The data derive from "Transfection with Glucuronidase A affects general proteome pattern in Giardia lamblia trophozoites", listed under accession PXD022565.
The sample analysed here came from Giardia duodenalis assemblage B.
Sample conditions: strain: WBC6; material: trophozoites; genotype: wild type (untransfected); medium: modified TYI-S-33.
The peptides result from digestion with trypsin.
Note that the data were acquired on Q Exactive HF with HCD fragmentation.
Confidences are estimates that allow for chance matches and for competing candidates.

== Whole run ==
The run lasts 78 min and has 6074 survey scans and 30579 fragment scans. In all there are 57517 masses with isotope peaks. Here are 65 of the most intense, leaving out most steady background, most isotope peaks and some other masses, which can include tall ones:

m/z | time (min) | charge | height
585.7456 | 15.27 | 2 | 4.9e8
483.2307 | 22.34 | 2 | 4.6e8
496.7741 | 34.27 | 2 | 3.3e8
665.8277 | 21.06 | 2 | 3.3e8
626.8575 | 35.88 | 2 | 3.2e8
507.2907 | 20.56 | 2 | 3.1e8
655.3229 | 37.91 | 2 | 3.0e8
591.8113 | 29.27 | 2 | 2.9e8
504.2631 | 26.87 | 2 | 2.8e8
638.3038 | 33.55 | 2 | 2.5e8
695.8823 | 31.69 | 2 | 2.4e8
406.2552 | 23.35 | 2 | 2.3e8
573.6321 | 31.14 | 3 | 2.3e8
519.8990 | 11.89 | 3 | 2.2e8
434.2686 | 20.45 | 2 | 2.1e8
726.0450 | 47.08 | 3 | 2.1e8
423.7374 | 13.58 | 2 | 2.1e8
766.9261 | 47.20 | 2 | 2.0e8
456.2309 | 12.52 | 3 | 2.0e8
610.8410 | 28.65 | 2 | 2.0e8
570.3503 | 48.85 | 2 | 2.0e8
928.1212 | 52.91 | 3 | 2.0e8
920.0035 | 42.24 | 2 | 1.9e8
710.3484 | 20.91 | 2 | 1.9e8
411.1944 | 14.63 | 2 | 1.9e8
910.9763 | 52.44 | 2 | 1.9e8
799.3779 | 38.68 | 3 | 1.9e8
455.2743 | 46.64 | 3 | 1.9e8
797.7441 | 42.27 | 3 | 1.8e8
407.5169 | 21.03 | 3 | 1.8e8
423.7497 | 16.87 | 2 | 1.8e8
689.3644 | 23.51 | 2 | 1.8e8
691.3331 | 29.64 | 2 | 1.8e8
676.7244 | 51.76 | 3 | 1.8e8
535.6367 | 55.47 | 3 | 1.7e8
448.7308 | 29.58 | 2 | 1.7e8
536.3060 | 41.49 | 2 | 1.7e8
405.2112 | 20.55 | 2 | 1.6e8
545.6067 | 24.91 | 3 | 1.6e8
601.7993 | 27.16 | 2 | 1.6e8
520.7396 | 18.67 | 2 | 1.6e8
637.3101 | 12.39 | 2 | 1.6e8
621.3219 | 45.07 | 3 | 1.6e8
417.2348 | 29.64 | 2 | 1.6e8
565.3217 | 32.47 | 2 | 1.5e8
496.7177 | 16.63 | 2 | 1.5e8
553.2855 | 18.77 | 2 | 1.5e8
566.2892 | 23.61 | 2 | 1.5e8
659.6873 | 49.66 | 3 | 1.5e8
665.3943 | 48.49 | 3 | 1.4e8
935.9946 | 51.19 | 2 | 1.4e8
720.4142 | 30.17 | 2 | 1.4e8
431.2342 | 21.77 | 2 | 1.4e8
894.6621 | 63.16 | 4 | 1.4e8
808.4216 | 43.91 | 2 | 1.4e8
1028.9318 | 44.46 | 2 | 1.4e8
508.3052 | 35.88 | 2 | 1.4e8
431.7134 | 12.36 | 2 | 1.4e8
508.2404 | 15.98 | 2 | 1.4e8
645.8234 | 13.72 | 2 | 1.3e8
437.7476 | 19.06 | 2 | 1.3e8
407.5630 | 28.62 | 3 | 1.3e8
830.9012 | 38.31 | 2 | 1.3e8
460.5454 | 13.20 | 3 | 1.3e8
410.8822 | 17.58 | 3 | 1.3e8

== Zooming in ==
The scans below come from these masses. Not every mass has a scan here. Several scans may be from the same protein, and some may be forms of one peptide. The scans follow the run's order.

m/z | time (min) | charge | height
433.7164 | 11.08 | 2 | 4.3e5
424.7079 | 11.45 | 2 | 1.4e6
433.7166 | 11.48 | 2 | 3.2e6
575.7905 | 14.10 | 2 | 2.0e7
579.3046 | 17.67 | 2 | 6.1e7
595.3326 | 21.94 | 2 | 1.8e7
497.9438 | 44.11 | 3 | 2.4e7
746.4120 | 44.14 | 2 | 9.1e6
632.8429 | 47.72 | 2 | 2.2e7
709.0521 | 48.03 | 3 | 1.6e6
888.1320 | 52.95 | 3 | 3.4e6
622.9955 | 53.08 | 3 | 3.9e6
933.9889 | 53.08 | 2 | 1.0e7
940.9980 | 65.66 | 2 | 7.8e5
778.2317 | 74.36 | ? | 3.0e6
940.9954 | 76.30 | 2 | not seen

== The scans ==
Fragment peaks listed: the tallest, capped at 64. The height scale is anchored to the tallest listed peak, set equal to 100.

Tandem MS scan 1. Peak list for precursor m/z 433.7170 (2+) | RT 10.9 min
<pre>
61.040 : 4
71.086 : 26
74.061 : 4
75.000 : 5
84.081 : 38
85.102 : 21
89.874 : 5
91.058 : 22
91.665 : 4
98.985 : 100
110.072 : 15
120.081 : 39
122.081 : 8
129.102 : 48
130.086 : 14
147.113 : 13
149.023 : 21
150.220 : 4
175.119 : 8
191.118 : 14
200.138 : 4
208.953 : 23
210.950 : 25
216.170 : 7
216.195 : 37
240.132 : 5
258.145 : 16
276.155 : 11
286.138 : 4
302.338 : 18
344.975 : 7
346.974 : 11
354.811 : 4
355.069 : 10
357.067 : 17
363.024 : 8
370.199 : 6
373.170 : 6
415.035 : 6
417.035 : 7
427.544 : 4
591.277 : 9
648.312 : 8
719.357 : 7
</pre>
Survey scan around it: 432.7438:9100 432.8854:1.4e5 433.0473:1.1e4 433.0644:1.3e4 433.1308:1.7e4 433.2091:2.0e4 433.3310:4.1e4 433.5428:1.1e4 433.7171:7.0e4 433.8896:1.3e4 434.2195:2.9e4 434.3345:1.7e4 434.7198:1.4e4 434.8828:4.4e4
Likeliest peptide: FAKEDEK
How sure: confident
Source protein: Cytosolic HSP70 (QR46_4664, A0A132NNL3)
Interpreted peaks:
84.081	K-NH3 immonium
120.081	F immonium
129.102	y1-H2O
130.086	y1-NH3
147.113	y1
191.118	a2
258.145	y2-H2O
276.155	y2
373.170	y3-H2O
591.277	b5
719.357	y6

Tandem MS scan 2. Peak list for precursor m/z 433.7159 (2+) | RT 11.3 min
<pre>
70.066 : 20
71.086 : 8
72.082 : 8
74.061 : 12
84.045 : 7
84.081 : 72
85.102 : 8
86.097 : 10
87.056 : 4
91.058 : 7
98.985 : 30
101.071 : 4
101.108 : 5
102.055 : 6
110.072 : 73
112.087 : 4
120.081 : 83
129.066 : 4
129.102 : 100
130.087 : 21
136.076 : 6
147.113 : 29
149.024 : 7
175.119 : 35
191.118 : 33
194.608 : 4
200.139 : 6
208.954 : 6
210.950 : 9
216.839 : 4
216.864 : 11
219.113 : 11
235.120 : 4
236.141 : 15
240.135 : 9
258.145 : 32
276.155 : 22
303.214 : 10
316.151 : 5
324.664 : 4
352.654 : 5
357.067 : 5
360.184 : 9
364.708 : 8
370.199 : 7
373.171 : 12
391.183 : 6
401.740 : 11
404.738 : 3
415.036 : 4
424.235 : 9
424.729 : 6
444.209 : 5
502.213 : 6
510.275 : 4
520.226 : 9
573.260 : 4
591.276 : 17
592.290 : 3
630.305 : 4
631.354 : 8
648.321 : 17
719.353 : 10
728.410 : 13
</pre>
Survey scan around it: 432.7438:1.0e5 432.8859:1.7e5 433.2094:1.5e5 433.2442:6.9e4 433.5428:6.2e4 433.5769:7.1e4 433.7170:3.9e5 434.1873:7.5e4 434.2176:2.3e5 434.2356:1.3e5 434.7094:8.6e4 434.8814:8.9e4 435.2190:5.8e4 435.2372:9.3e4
The same precursor as scan 1 and at about the same time. The peaks in common include scan 1's b5, y1, y2 and y6.
Likeliest peptide: FAKEDEK
How sure: confident
Source protein: Cytosolic HSP70 (QR46_4664, A0A132NNL3)
Interpreted peaks:
84.045	E-H2O immonium
84.081	K-NH3 immonium
101.108	K immonium
102.055	E immonium
120.081	F immonium
129.102	y1-H2O
130.087	y1-NH3
147.113	y1
191.118	a2
219.113	b2
258.145	y2-H2O
276.155	y2
316.151	y5-NH3 2+
324.664	y5 2+
360.184	y6 2+
373.171	y3-H2O
391.183	y3
444.209	int. AKED
502.213	y4-H2O
520.226	y4
591.276	b5
630.305	y5-H2O
648.321	y5
719.353	y6

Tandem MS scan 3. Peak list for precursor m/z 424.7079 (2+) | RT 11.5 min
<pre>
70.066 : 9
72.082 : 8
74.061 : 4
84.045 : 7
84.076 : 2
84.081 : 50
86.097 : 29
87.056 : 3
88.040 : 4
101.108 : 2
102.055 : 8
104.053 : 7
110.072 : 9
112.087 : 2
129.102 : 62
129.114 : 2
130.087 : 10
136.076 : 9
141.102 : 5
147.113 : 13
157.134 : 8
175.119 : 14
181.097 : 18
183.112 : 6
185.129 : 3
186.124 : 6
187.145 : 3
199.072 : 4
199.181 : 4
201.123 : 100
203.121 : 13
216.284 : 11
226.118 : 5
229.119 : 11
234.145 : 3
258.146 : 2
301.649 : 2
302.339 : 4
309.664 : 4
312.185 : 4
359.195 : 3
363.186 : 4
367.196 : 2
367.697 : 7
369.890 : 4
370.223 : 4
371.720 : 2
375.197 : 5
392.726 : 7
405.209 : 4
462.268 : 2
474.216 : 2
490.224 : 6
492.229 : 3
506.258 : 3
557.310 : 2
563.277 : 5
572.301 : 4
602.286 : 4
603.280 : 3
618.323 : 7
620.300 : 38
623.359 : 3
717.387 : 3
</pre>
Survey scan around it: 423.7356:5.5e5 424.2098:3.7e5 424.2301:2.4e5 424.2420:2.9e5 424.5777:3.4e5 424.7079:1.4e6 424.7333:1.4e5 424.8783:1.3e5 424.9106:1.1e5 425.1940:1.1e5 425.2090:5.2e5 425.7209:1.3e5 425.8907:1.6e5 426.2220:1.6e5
Likeliest peptide: DLGGTGNSK
How sure: confident
Source protein: Cytosolic HSP70 (QR46_4664, A0A132NNL3)
Interpreted peaks:
74.061	T immonium
84.081	K-NH3 immonium
86.097	L/I immonium
87.056	N immonium
88.040	a1
101.108	K immonium
129.102	y1-H2O
130.087	y1-NH3
147.113	y1
201.123	a2
229.119	b2
234.145	y2
258.146	a3
301.649	y7-H2O 2+
367.196	y8 2+
405.209	y4
506.258	y5
563.277	y6
602.286	y7-H2O
603.280	y7-NH3
620.300	y7

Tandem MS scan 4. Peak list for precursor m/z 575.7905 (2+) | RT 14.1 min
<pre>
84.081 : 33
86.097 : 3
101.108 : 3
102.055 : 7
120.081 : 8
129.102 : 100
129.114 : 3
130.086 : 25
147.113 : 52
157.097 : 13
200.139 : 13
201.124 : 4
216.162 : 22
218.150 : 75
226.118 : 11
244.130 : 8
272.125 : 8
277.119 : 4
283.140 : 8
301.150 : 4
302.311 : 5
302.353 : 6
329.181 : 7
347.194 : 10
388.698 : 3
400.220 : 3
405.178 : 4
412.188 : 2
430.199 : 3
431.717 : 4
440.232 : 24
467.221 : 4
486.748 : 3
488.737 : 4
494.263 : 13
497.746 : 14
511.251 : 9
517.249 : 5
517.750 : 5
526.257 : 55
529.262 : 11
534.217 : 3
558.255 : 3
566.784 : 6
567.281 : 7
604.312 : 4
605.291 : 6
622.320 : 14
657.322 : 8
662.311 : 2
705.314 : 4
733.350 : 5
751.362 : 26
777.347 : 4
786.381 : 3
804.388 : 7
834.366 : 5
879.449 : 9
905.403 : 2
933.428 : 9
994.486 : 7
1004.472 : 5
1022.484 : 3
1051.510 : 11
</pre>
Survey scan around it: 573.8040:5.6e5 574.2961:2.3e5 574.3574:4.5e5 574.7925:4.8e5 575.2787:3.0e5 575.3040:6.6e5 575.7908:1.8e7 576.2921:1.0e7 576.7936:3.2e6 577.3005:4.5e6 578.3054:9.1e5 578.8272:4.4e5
Likeliest peptide: VGDKEQFEAK
How sure: confident
Source protein: Cytosolic HSP70 (QR46_4664, A0A132NNL3)
Interpreted peaks:
84.081	K-NH3 immonium
101.108	K immonium
102.055	E immonium
120.081	F immonium
129.102	a2
130.086	y1-NH3
147.113	y1
157.097	b2
200.139	y2-H2O
201.124	y2-NH3
218.150	y2
244.130	a3
272.125	b3
277.119	int. FE
301.150	int. GDK
329.181	y3-H2O
347.194	y3
400.220	b4
405.178	int. EQF
431.717	y7-NH3 2+
440.232	y7 2+
467.221	b8 2+
488.737	y8-H2O 2+
494.263	y4
497.746	y8 2+
511.251	b5-H2O
517.249	y9-H2O 2+
517.750	y9-H2O 2+ iso1
526.257	y9 2+
529.262	b5
534.217	int. EQFE
566.784	precursor-H2O 2+
567.281	precursor-NH3 2+
604.312	y5-H2O
605.291	y5-NH3
622.320	y5
657.322	b6
733.350	y6-H2O
751.362	y6
786.381	b7-H2O
804.388	b7
933.428	b8
994.486	y8
1004.472	b9
1051.510	y9

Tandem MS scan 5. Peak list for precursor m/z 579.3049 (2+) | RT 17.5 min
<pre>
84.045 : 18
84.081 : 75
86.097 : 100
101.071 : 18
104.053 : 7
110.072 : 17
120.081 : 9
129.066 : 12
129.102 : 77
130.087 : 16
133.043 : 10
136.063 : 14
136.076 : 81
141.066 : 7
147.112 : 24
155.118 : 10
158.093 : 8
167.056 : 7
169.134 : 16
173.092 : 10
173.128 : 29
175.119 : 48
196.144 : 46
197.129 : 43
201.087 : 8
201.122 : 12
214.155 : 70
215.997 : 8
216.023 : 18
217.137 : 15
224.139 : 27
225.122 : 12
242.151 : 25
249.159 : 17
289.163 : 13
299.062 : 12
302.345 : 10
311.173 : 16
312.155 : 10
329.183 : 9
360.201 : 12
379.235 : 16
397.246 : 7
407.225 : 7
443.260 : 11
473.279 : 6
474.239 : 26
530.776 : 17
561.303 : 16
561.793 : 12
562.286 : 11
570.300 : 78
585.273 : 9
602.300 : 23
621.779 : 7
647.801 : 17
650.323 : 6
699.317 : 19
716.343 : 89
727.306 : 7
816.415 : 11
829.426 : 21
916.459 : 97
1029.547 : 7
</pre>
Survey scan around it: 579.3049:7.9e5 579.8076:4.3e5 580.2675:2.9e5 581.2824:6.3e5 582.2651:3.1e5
Likeliest peptide: QLSINQNANR
How sure: confident
Source protein: Cytosolic HSP70 (QR46_4664, A0A132NNL3)
Interpreted peaks:
84.045	Q-NH3 immonium
86.097	L/I immonium
101.071	a1
158.093	y1-NH3
173.128	int. LS-CO
175.119	y1
201.122	int. LS
214.155	a2
224.139	b2-H2O
225.122	b2-NH3
242.151	b2
289.163	y2
311.173	b3-H2O
312.155	b3-NH3
329.183	b3
360.201	y3
474.239	y4
570.300	precursor-H2O 2+
585.273	y5-NH3
602.300	y5
699.317	y6-NH3
716.343	y6
829.426	y7
916.459	y8
1029.547	y9

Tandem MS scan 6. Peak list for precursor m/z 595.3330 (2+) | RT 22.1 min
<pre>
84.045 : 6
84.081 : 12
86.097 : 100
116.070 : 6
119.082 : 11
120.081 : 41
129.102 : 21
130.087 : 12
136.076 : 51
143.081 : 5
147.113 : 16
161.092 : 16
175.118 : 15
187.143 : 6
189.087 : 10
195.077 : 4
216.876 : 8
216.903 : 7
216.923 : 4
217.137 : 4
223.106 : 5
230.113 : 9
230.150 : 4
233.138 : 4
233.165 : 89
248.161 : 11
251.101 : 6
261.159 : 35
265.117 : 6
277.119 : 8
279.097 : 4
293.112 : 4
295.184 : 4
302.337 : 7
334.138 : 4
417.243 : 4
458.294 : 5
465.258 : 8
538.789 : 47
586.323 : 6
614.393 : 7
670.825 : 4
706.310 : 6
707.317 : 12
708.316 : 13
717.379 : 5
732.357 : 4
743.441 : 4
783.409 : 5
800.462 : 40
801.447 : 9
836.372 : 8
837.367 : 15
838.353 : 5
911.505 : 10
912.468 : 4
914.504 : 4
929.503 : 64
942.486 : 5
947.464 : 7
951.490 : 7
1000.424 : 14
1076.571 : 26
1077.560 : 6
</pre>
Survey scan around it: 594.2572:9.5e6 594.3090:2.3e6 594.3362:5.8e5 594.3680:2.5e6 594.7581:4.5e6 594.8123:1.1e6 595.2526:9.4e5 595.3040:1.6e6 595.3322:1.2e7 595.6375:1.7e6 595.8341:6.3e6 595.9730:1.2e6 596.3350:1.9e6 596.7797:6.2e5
Likeliest peptide: IFEGERPLTK
How sure: confident
Source protein: Cytosolic HSP70 (QR46_4664, A0A132NNL3)
Interpreted peaks:
84.045	E-H2O immonium
84.081	K-NH3 immonium
86.097	L/I immonium
120.081	F immonium
129.102	y1-H2O
130.087	y1-NH3
147.113	y1
230.150	y2-H2O
233.165	a2
248.161	y2
261.159	b2
277.119	int. FE
334.138	int. FEG
458.294	y4
465.258	y8 2+
538.789	y9 2+
586.323	precursor-H2O 2+
614.393	y5
732.357	b6
743.441	y6
800.462	y7
911.505	y8-H2O
912.468	y8-NH3
929.503	y8
1076.571	y9

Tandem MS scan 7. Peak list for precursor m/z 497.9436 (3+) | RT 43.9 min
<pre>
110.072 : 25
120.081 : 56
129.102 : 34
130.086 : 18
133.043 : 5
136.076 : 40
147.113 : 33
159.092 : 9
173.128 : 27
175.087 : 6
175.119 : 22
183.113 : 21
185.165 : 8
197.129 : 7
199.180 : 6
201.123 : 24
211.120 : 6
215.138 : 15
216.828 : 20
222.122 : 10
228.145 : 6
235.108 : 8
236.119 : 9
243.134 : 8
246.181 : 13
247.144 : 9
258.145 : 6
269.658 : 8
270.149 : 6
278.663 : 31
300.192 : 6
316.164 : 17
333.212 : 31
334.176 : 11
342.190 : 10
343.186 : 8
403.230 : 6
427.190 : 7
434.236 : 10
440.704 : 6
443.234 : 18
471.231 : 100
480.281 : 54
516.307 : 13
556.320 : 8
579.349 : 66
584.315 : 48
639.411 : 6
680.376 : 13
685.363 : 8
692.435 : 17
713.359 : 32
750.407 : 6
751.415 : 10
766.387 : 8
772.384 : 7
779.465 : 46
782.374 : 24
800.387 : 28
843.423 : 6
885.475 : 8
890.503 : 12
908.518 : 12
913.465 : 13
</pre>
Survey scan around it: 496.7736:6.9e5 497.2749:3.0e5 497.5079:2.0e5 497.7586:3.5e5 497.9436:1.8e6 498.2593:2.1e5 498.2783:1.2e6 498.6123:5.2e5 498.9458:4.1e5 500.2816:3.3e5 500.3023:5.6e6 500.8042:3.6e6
Likeliest peptide: ARNELESLVFSVK
How sure: confident
Source protein: Cytosolic HSP70 (QR46_4664, A0A132NNL3)
Interpreted peaks:
120.081	F immonium
129.102	y1-H2O
130.086	y1-NH3
147.113	y1
173.128	int. SL-CO
183.113	int. SL-H2O
201.123	int. SL
211.120	b2-NH3
215.138	int. EL-CO
228.145	b2
235.108	int. FS
236.119	b4 2+
243.134	int. EL
246.181	y2
247.144	int. VF
300.192	int. SLV
316.164	int. VFS-H2O
333.212	y3
334.176	int. VFS
342.190	b3
443.234	a4
471.231	b4
480.281	y4
556.320	a5
579.349	y5
584.315	b5
685.363	a6
692.435	y6
713.359	b6
779.465	y7
782.374	b7-H2O
800.387	b7
885.475	a8
890.503	y8-H2O
913.465	b8

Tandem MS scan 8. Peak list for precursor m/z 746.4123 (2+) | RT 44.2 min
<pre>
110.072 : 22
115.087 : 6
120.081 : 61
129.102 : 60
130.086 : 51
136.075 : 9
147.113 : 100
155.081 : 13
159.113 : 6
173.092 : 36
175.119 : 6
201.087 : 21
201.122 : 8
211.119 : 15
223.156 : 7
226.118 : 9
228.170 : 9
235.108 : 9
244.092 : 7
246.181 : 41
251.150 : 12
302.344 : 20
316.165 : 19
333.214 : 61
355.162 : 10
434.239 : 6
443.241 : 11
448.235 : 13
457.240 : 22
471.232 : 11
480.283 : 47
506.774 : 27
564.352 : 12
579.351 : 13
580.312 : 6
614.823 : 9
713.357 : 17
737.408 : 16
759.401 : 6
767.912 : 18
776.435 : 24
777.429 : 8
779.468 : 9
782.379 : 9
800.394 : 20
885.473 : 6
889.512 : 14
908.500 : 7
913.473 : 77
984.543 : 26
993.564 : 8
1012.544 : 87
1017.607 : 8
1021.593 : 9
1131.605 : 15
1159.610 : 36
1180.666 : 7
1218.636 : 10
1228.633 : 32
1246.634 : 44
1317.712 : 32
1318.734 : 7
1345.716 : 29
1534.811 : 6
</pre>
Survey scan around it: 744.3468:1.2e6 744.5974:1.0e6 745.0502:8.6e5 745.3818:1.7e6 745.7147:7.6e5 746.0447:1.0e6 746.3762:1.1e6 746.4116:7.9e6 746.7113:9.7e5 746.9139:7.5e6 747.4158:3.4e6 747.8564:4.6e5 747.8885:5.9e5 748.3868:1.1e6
Same neutral mass as scan 7, in a different charge state and at about the same time. Recurring here: scan 7's b7, b8, y1, y2, y3, y4, y5 and y7.
Likeliest peptide: ARNELESLVFSVK
How sure: confident
Source protein: Cytosolic HSP70 (QR46_4664, A0A132NNL3)
Interpreted peaks:
120.081	F immonium
129.102	y1-H2O
130.086	y1-NH3
147.113	y1
201.122	int. SL
211.119	b2-NH3
228.170	y2-H2O
235.108	int. FS
244.092	int. NE
246.181	y2
333.214	y3
448.235	b8-H2O 2+
457.240	b8 2+
471.232	b4
480.283	y4
506.774	b9 2+
579.351	y5
580.312	b10 2+
614.823	b11-H2O 2+
713.357	b6
737.408	precursor-H2O 2+
779.468	y7
782.379	b7-H2O
800.394	b7
885.473	a8
908.500	y8
913.473	b8
984.543	a9
1012.544	b9
1021.593	y9
1159.610	b10
1228.633	b11-H2O
1246.634	b11
1317.712	a12
1345.716	b12

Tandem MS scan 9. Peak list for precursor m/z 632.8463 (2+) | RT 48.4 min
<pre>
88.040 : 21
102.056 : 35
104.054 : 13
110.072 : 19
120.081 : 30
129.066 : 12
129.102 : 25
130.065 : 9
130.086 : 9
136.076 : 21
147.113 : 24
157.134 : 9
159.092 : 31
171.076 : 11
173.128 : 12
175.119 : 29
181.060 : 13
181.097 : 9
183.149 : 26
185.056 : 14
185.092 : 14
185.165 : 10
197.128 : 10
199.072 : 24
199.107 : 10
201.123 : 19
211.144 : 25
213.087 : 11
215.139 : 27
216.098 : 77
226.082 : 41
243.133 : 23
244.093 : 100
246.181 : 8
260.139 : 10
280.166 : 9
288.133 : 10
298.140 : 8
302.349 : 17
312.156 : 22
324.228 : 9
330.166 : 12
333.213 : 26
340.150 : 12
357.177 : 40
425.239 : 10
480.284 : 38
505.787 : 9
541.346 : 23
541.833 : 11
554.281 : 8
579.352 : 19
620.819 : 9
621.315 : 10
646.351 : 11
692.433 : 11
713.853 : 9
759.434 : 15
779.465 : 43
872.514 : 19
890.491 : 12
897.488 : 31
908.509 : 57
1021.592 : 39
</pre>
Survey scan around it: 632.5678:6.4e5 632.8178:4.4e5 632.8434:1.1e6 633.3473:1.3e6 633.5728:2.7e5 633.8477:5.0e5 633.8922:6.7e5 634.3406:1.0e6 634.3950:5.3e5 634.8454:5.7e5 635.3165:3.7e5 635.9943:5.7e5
Compared with scan 7, the neutral mass is about 227.13 Da lighter. Recurring here: that scan's y1, y2, y3, y4, y5, y6 and y7. Shifted by that mass: scan 7's b4 to 244.093 (b2 here), b5 to 357.177 (b3 here).
Likeliest peptide: NELESLVFSVK
How sure: fairly confident
Source protein: Cytosolic HSP70 (QR46_4664, A0A132NNL3)
Interpreted peaks:
102.056	E immonium
120.081	F immonium
129.102	y1-H2O
130.086	y1-NH3
147.113	y1
173.128	int. SL-CO
201.123	int. SL
215.139	int. EL-CO
216.098	a2
226.082	b2-H2O
243.133	int. EL
244.093	b2
246.181	y2
312.156	int. LES-H2O
330.166	int. LES
333.213	y3
340.150	b3-NH3
357.177	b3
480.284	y4
579.352	y5
692.433	y6
779.465	y7
890.491	y8-H2O
908.509	y8
1021.592	y9

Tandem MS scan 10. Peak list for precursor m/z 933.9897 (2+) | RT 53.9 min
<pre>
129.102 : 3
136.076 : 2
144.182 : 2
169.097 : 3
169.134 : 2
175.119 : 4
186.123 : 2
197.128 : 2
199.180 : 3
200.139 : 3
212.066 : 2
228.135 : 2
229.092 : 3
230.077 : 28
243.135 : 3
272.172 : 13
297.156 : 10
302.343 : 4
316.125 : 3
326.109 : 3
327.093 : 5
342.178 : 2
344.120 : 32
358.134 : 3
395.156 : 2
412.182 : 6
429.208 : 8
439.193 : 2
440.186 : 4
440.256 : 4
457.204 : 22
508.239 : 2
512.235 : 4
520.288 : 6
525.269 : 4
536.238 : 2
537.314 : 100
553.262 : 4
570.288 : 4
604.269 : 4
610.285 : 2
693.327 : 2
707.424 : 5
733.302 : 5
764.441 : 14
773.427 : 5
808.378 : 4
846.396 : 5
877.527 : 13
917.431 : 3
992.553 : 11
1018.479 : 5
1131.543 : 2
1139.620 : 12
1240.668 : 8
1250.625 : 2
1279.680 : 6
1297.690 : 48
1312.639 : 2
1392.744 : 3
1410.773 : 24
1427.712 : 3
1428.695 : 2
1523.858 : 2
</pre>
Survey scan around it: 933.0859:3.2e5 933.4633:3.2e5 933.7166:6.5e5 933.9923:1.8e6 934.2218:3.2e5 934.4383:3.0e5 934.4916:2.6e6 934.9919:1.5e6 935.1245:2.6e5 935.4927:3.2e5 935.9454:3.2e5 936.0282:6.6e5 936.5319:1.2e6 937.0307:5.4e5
Likeliest peptide: DNNLLGTFDLGGIPPAPR
How sure: confident
Source protein: Cytosolic HSP70 (QR46_4664, A0A132NNL3)
Interpreted peaks:
169.097	int. PA
175.119	y1
200.139	int. NL-CO
212.066	b2-H2O
228.135	int. NL
229.092	int. NN
230.077	b2
272.172	y2
316.125	a3
326.109	b3-H2O
327.093	b3-NH3
342.178	int. NNL
344.120	b3
429.208	a4
439.193	b4-H2O
457.204	b4
520.288	y5-NH3
537.314	y5
553.262	b5-NH3
570.288	b5
610.285	b6-NH3
707.424	y7
764.441	y8
877.527	y9
992.553	y10
1139.620	y11
1240.668	y12
1279.680	y13-H2O
1297.690	y13
1410.773	y14
1427.712	b14
1523.858	y15

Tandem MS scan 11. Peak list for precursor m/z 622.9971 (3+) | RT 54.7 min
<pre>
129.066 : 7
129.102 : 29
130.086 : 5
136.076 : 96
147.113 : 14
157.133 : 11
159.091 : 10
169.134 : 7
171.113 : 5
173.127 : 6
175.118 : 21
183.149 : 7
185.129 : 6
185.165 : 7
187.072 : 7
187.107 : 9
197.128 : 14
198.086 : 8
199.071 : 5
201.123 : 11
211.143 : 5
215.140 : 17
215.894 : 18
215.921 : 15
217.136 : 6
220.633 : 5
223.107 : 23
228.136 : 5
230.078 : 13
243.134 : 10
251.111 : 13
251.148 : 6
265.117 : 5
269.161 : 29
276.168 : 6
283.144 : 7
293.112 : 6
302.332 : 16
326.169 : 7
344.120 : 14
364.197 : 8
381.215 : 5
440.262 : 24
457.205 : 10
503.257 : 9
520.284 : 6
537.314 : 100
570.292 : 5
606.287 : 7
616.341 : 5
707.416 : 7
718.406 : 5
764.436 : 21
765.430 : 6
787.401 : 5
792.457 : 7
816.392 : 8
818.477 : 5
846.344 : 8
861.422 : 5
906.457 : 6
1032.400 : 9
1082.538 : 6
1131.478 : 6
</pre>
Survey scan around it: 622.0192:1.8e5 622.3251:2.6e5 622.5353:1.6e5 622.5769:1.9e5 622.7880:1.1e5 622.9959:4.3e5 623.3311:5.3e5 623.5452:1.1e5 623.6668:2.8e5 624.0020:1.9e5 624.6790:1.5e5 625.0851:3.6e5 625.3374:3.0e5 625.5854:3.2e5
Same neutral mass as scan 10, at another charge. Recurring here: scan 10's b2, b3, b4, b5, y1, y5, y7 and y8.
Likeliest peptide: DNNLLGTFDLGGIPPAPR
How sure: confident
Source protein: Cytosolic HSP70 (QR46_4664, A0A132NNL3)
Interpreted peaks:
175.118	y1
220.633	y4 2+
228.136	int. LGG
230.078	b2
269.161	y5 2+
344.120	b3
440.262	y4
457.205	b4
520.284	y5-NH3
537.314	y5
570.292	b5
707.416	y7
764.436	y8

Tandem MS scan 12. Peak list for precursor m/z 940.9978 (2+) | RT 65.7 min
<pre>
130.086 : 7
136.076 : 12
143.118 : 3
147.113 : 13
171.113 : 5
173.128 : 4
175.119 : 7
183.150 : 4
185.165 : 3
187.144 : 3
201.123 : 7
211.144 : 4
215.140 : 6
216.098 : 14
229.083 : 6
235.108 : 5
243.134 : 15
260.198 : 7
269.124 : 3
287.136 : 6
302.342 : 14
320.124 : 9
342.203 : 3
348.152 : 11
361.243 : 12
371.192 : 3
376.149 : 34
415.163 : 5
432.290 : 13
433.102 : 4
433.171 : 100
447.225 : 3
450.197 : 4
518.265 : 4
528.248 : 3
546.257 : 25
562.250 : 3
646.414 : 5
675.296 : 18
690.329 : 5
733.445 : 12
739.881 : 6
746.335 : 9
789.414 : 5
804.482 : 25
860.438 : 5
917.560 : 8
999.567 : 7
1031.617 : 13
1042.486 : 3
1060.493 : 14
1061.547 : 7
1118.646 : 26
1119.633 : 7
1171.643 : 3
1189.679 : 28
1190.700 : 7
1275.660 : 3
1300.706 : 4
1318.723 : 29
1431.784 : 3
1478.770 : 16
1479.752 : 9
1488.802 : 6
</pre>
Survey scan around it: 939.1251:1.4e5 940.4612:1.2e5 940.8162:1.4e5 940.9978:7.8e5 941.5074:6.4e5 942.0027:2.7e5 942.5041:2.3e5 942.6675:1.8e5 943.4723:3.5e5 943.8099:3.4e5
Likeliest peptide: IEVTYDVSADGVLTVTAK
How sure: tentative
Source protein: Cytosolic HSP70 (QR46_4664, A0A132NNL3), if the peptide is right
Interpreted peaks:
130.086	y1-NH3
136.076	Y immonium
147.113	y1
201.123	y2-NH3
215.140	a2
243.134	b2
342.203	b3
1275.660	y13

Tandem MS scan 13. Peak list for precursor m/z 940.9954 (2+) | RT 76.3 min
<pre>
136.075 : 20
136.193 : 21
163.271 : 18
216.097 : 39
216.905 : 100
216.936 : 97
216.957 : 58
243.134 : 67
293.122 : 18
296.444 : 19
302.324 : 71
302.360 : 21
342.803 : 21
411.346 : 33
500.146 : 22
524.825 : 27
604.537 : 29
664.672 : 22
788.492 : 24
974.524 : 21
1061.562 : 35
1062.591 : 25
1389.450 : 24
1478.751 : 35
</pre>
Likeliest peptide: IEVTYDVSADGVLTVTAK
How sure: tentative
Source protein: Cytosolic HSP70 (QR46_4664, A0A132NNL3), if the peptide is right
Interpreted peaks:
136.075	Y immonium
243.134	b2
788.492	y8

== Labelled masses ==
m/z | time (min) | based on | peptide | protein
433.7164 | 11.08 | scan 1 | FAKEDEK | Cytosolic HSP70 (A0A132NNL3)
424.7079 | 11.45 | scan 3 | DLGGTGNSK | Cytosolic HSP70 (A0A132NNL3)
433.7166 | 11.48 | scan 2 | FAKEDEK | Cytosolic HSP70 (A0A132NNL3)
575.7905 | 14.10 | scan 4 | VGDKEQFEAK | Cytosolic HSP70 (A0A132NNL3)
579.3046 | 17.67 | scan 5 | QLSINQNANR | Cytosolic HSP70 (A0A132NNL3)
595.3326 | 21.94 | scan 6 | IFEGERPLTK | Cytosolic HSP70 (A0A132NNL3)
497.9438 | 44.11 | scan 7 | ARNELESLVFSVK | Cytosolic HSP70 (A0A132NNL3)
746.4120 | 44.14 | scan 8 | ARNELESLVFSVK | Cytosolic HSP70 (A0A132NNL3)
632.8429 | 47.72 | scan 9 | NELESLVFSVK | Cytosolic HSP70 (A0A132NNL3)
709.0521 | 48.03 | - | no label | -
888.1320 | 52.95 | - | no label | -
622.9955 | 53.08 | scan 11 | DNNLLGTFDLGGIPPAPR | Cytosolic HSP70 (A0A132NNL3)
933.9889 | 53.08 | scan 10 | DNNLLGTFDLGGIPPAPR | Cytosolic HSP70 (A0A132NNL3)
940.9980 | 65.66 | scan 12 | IEVTYDVSADGVLTVTAK (uncertain) | Cytosolic HSP70 (A0A132NNL3), if the peptide is right
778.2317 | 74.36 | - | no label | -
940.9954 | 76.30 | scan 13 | IEVTYDVSADGVLTVTAK (uncertain) | Cytosolic HSP70 (A0A132NNL3), if the peptide is right

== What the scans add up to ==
- Scans 1, 2, 3, 4, 5, 6, 7, 8, 9, 10 and 11: 8 peptides of Cytosolic HSP70 (QR46_4664, A0A132NNL3). These scans cover residues 471-498, 521-539, 555-561, 568-580 and 614-623 of its 685 residues. Scans 12 and 13 may belong here too.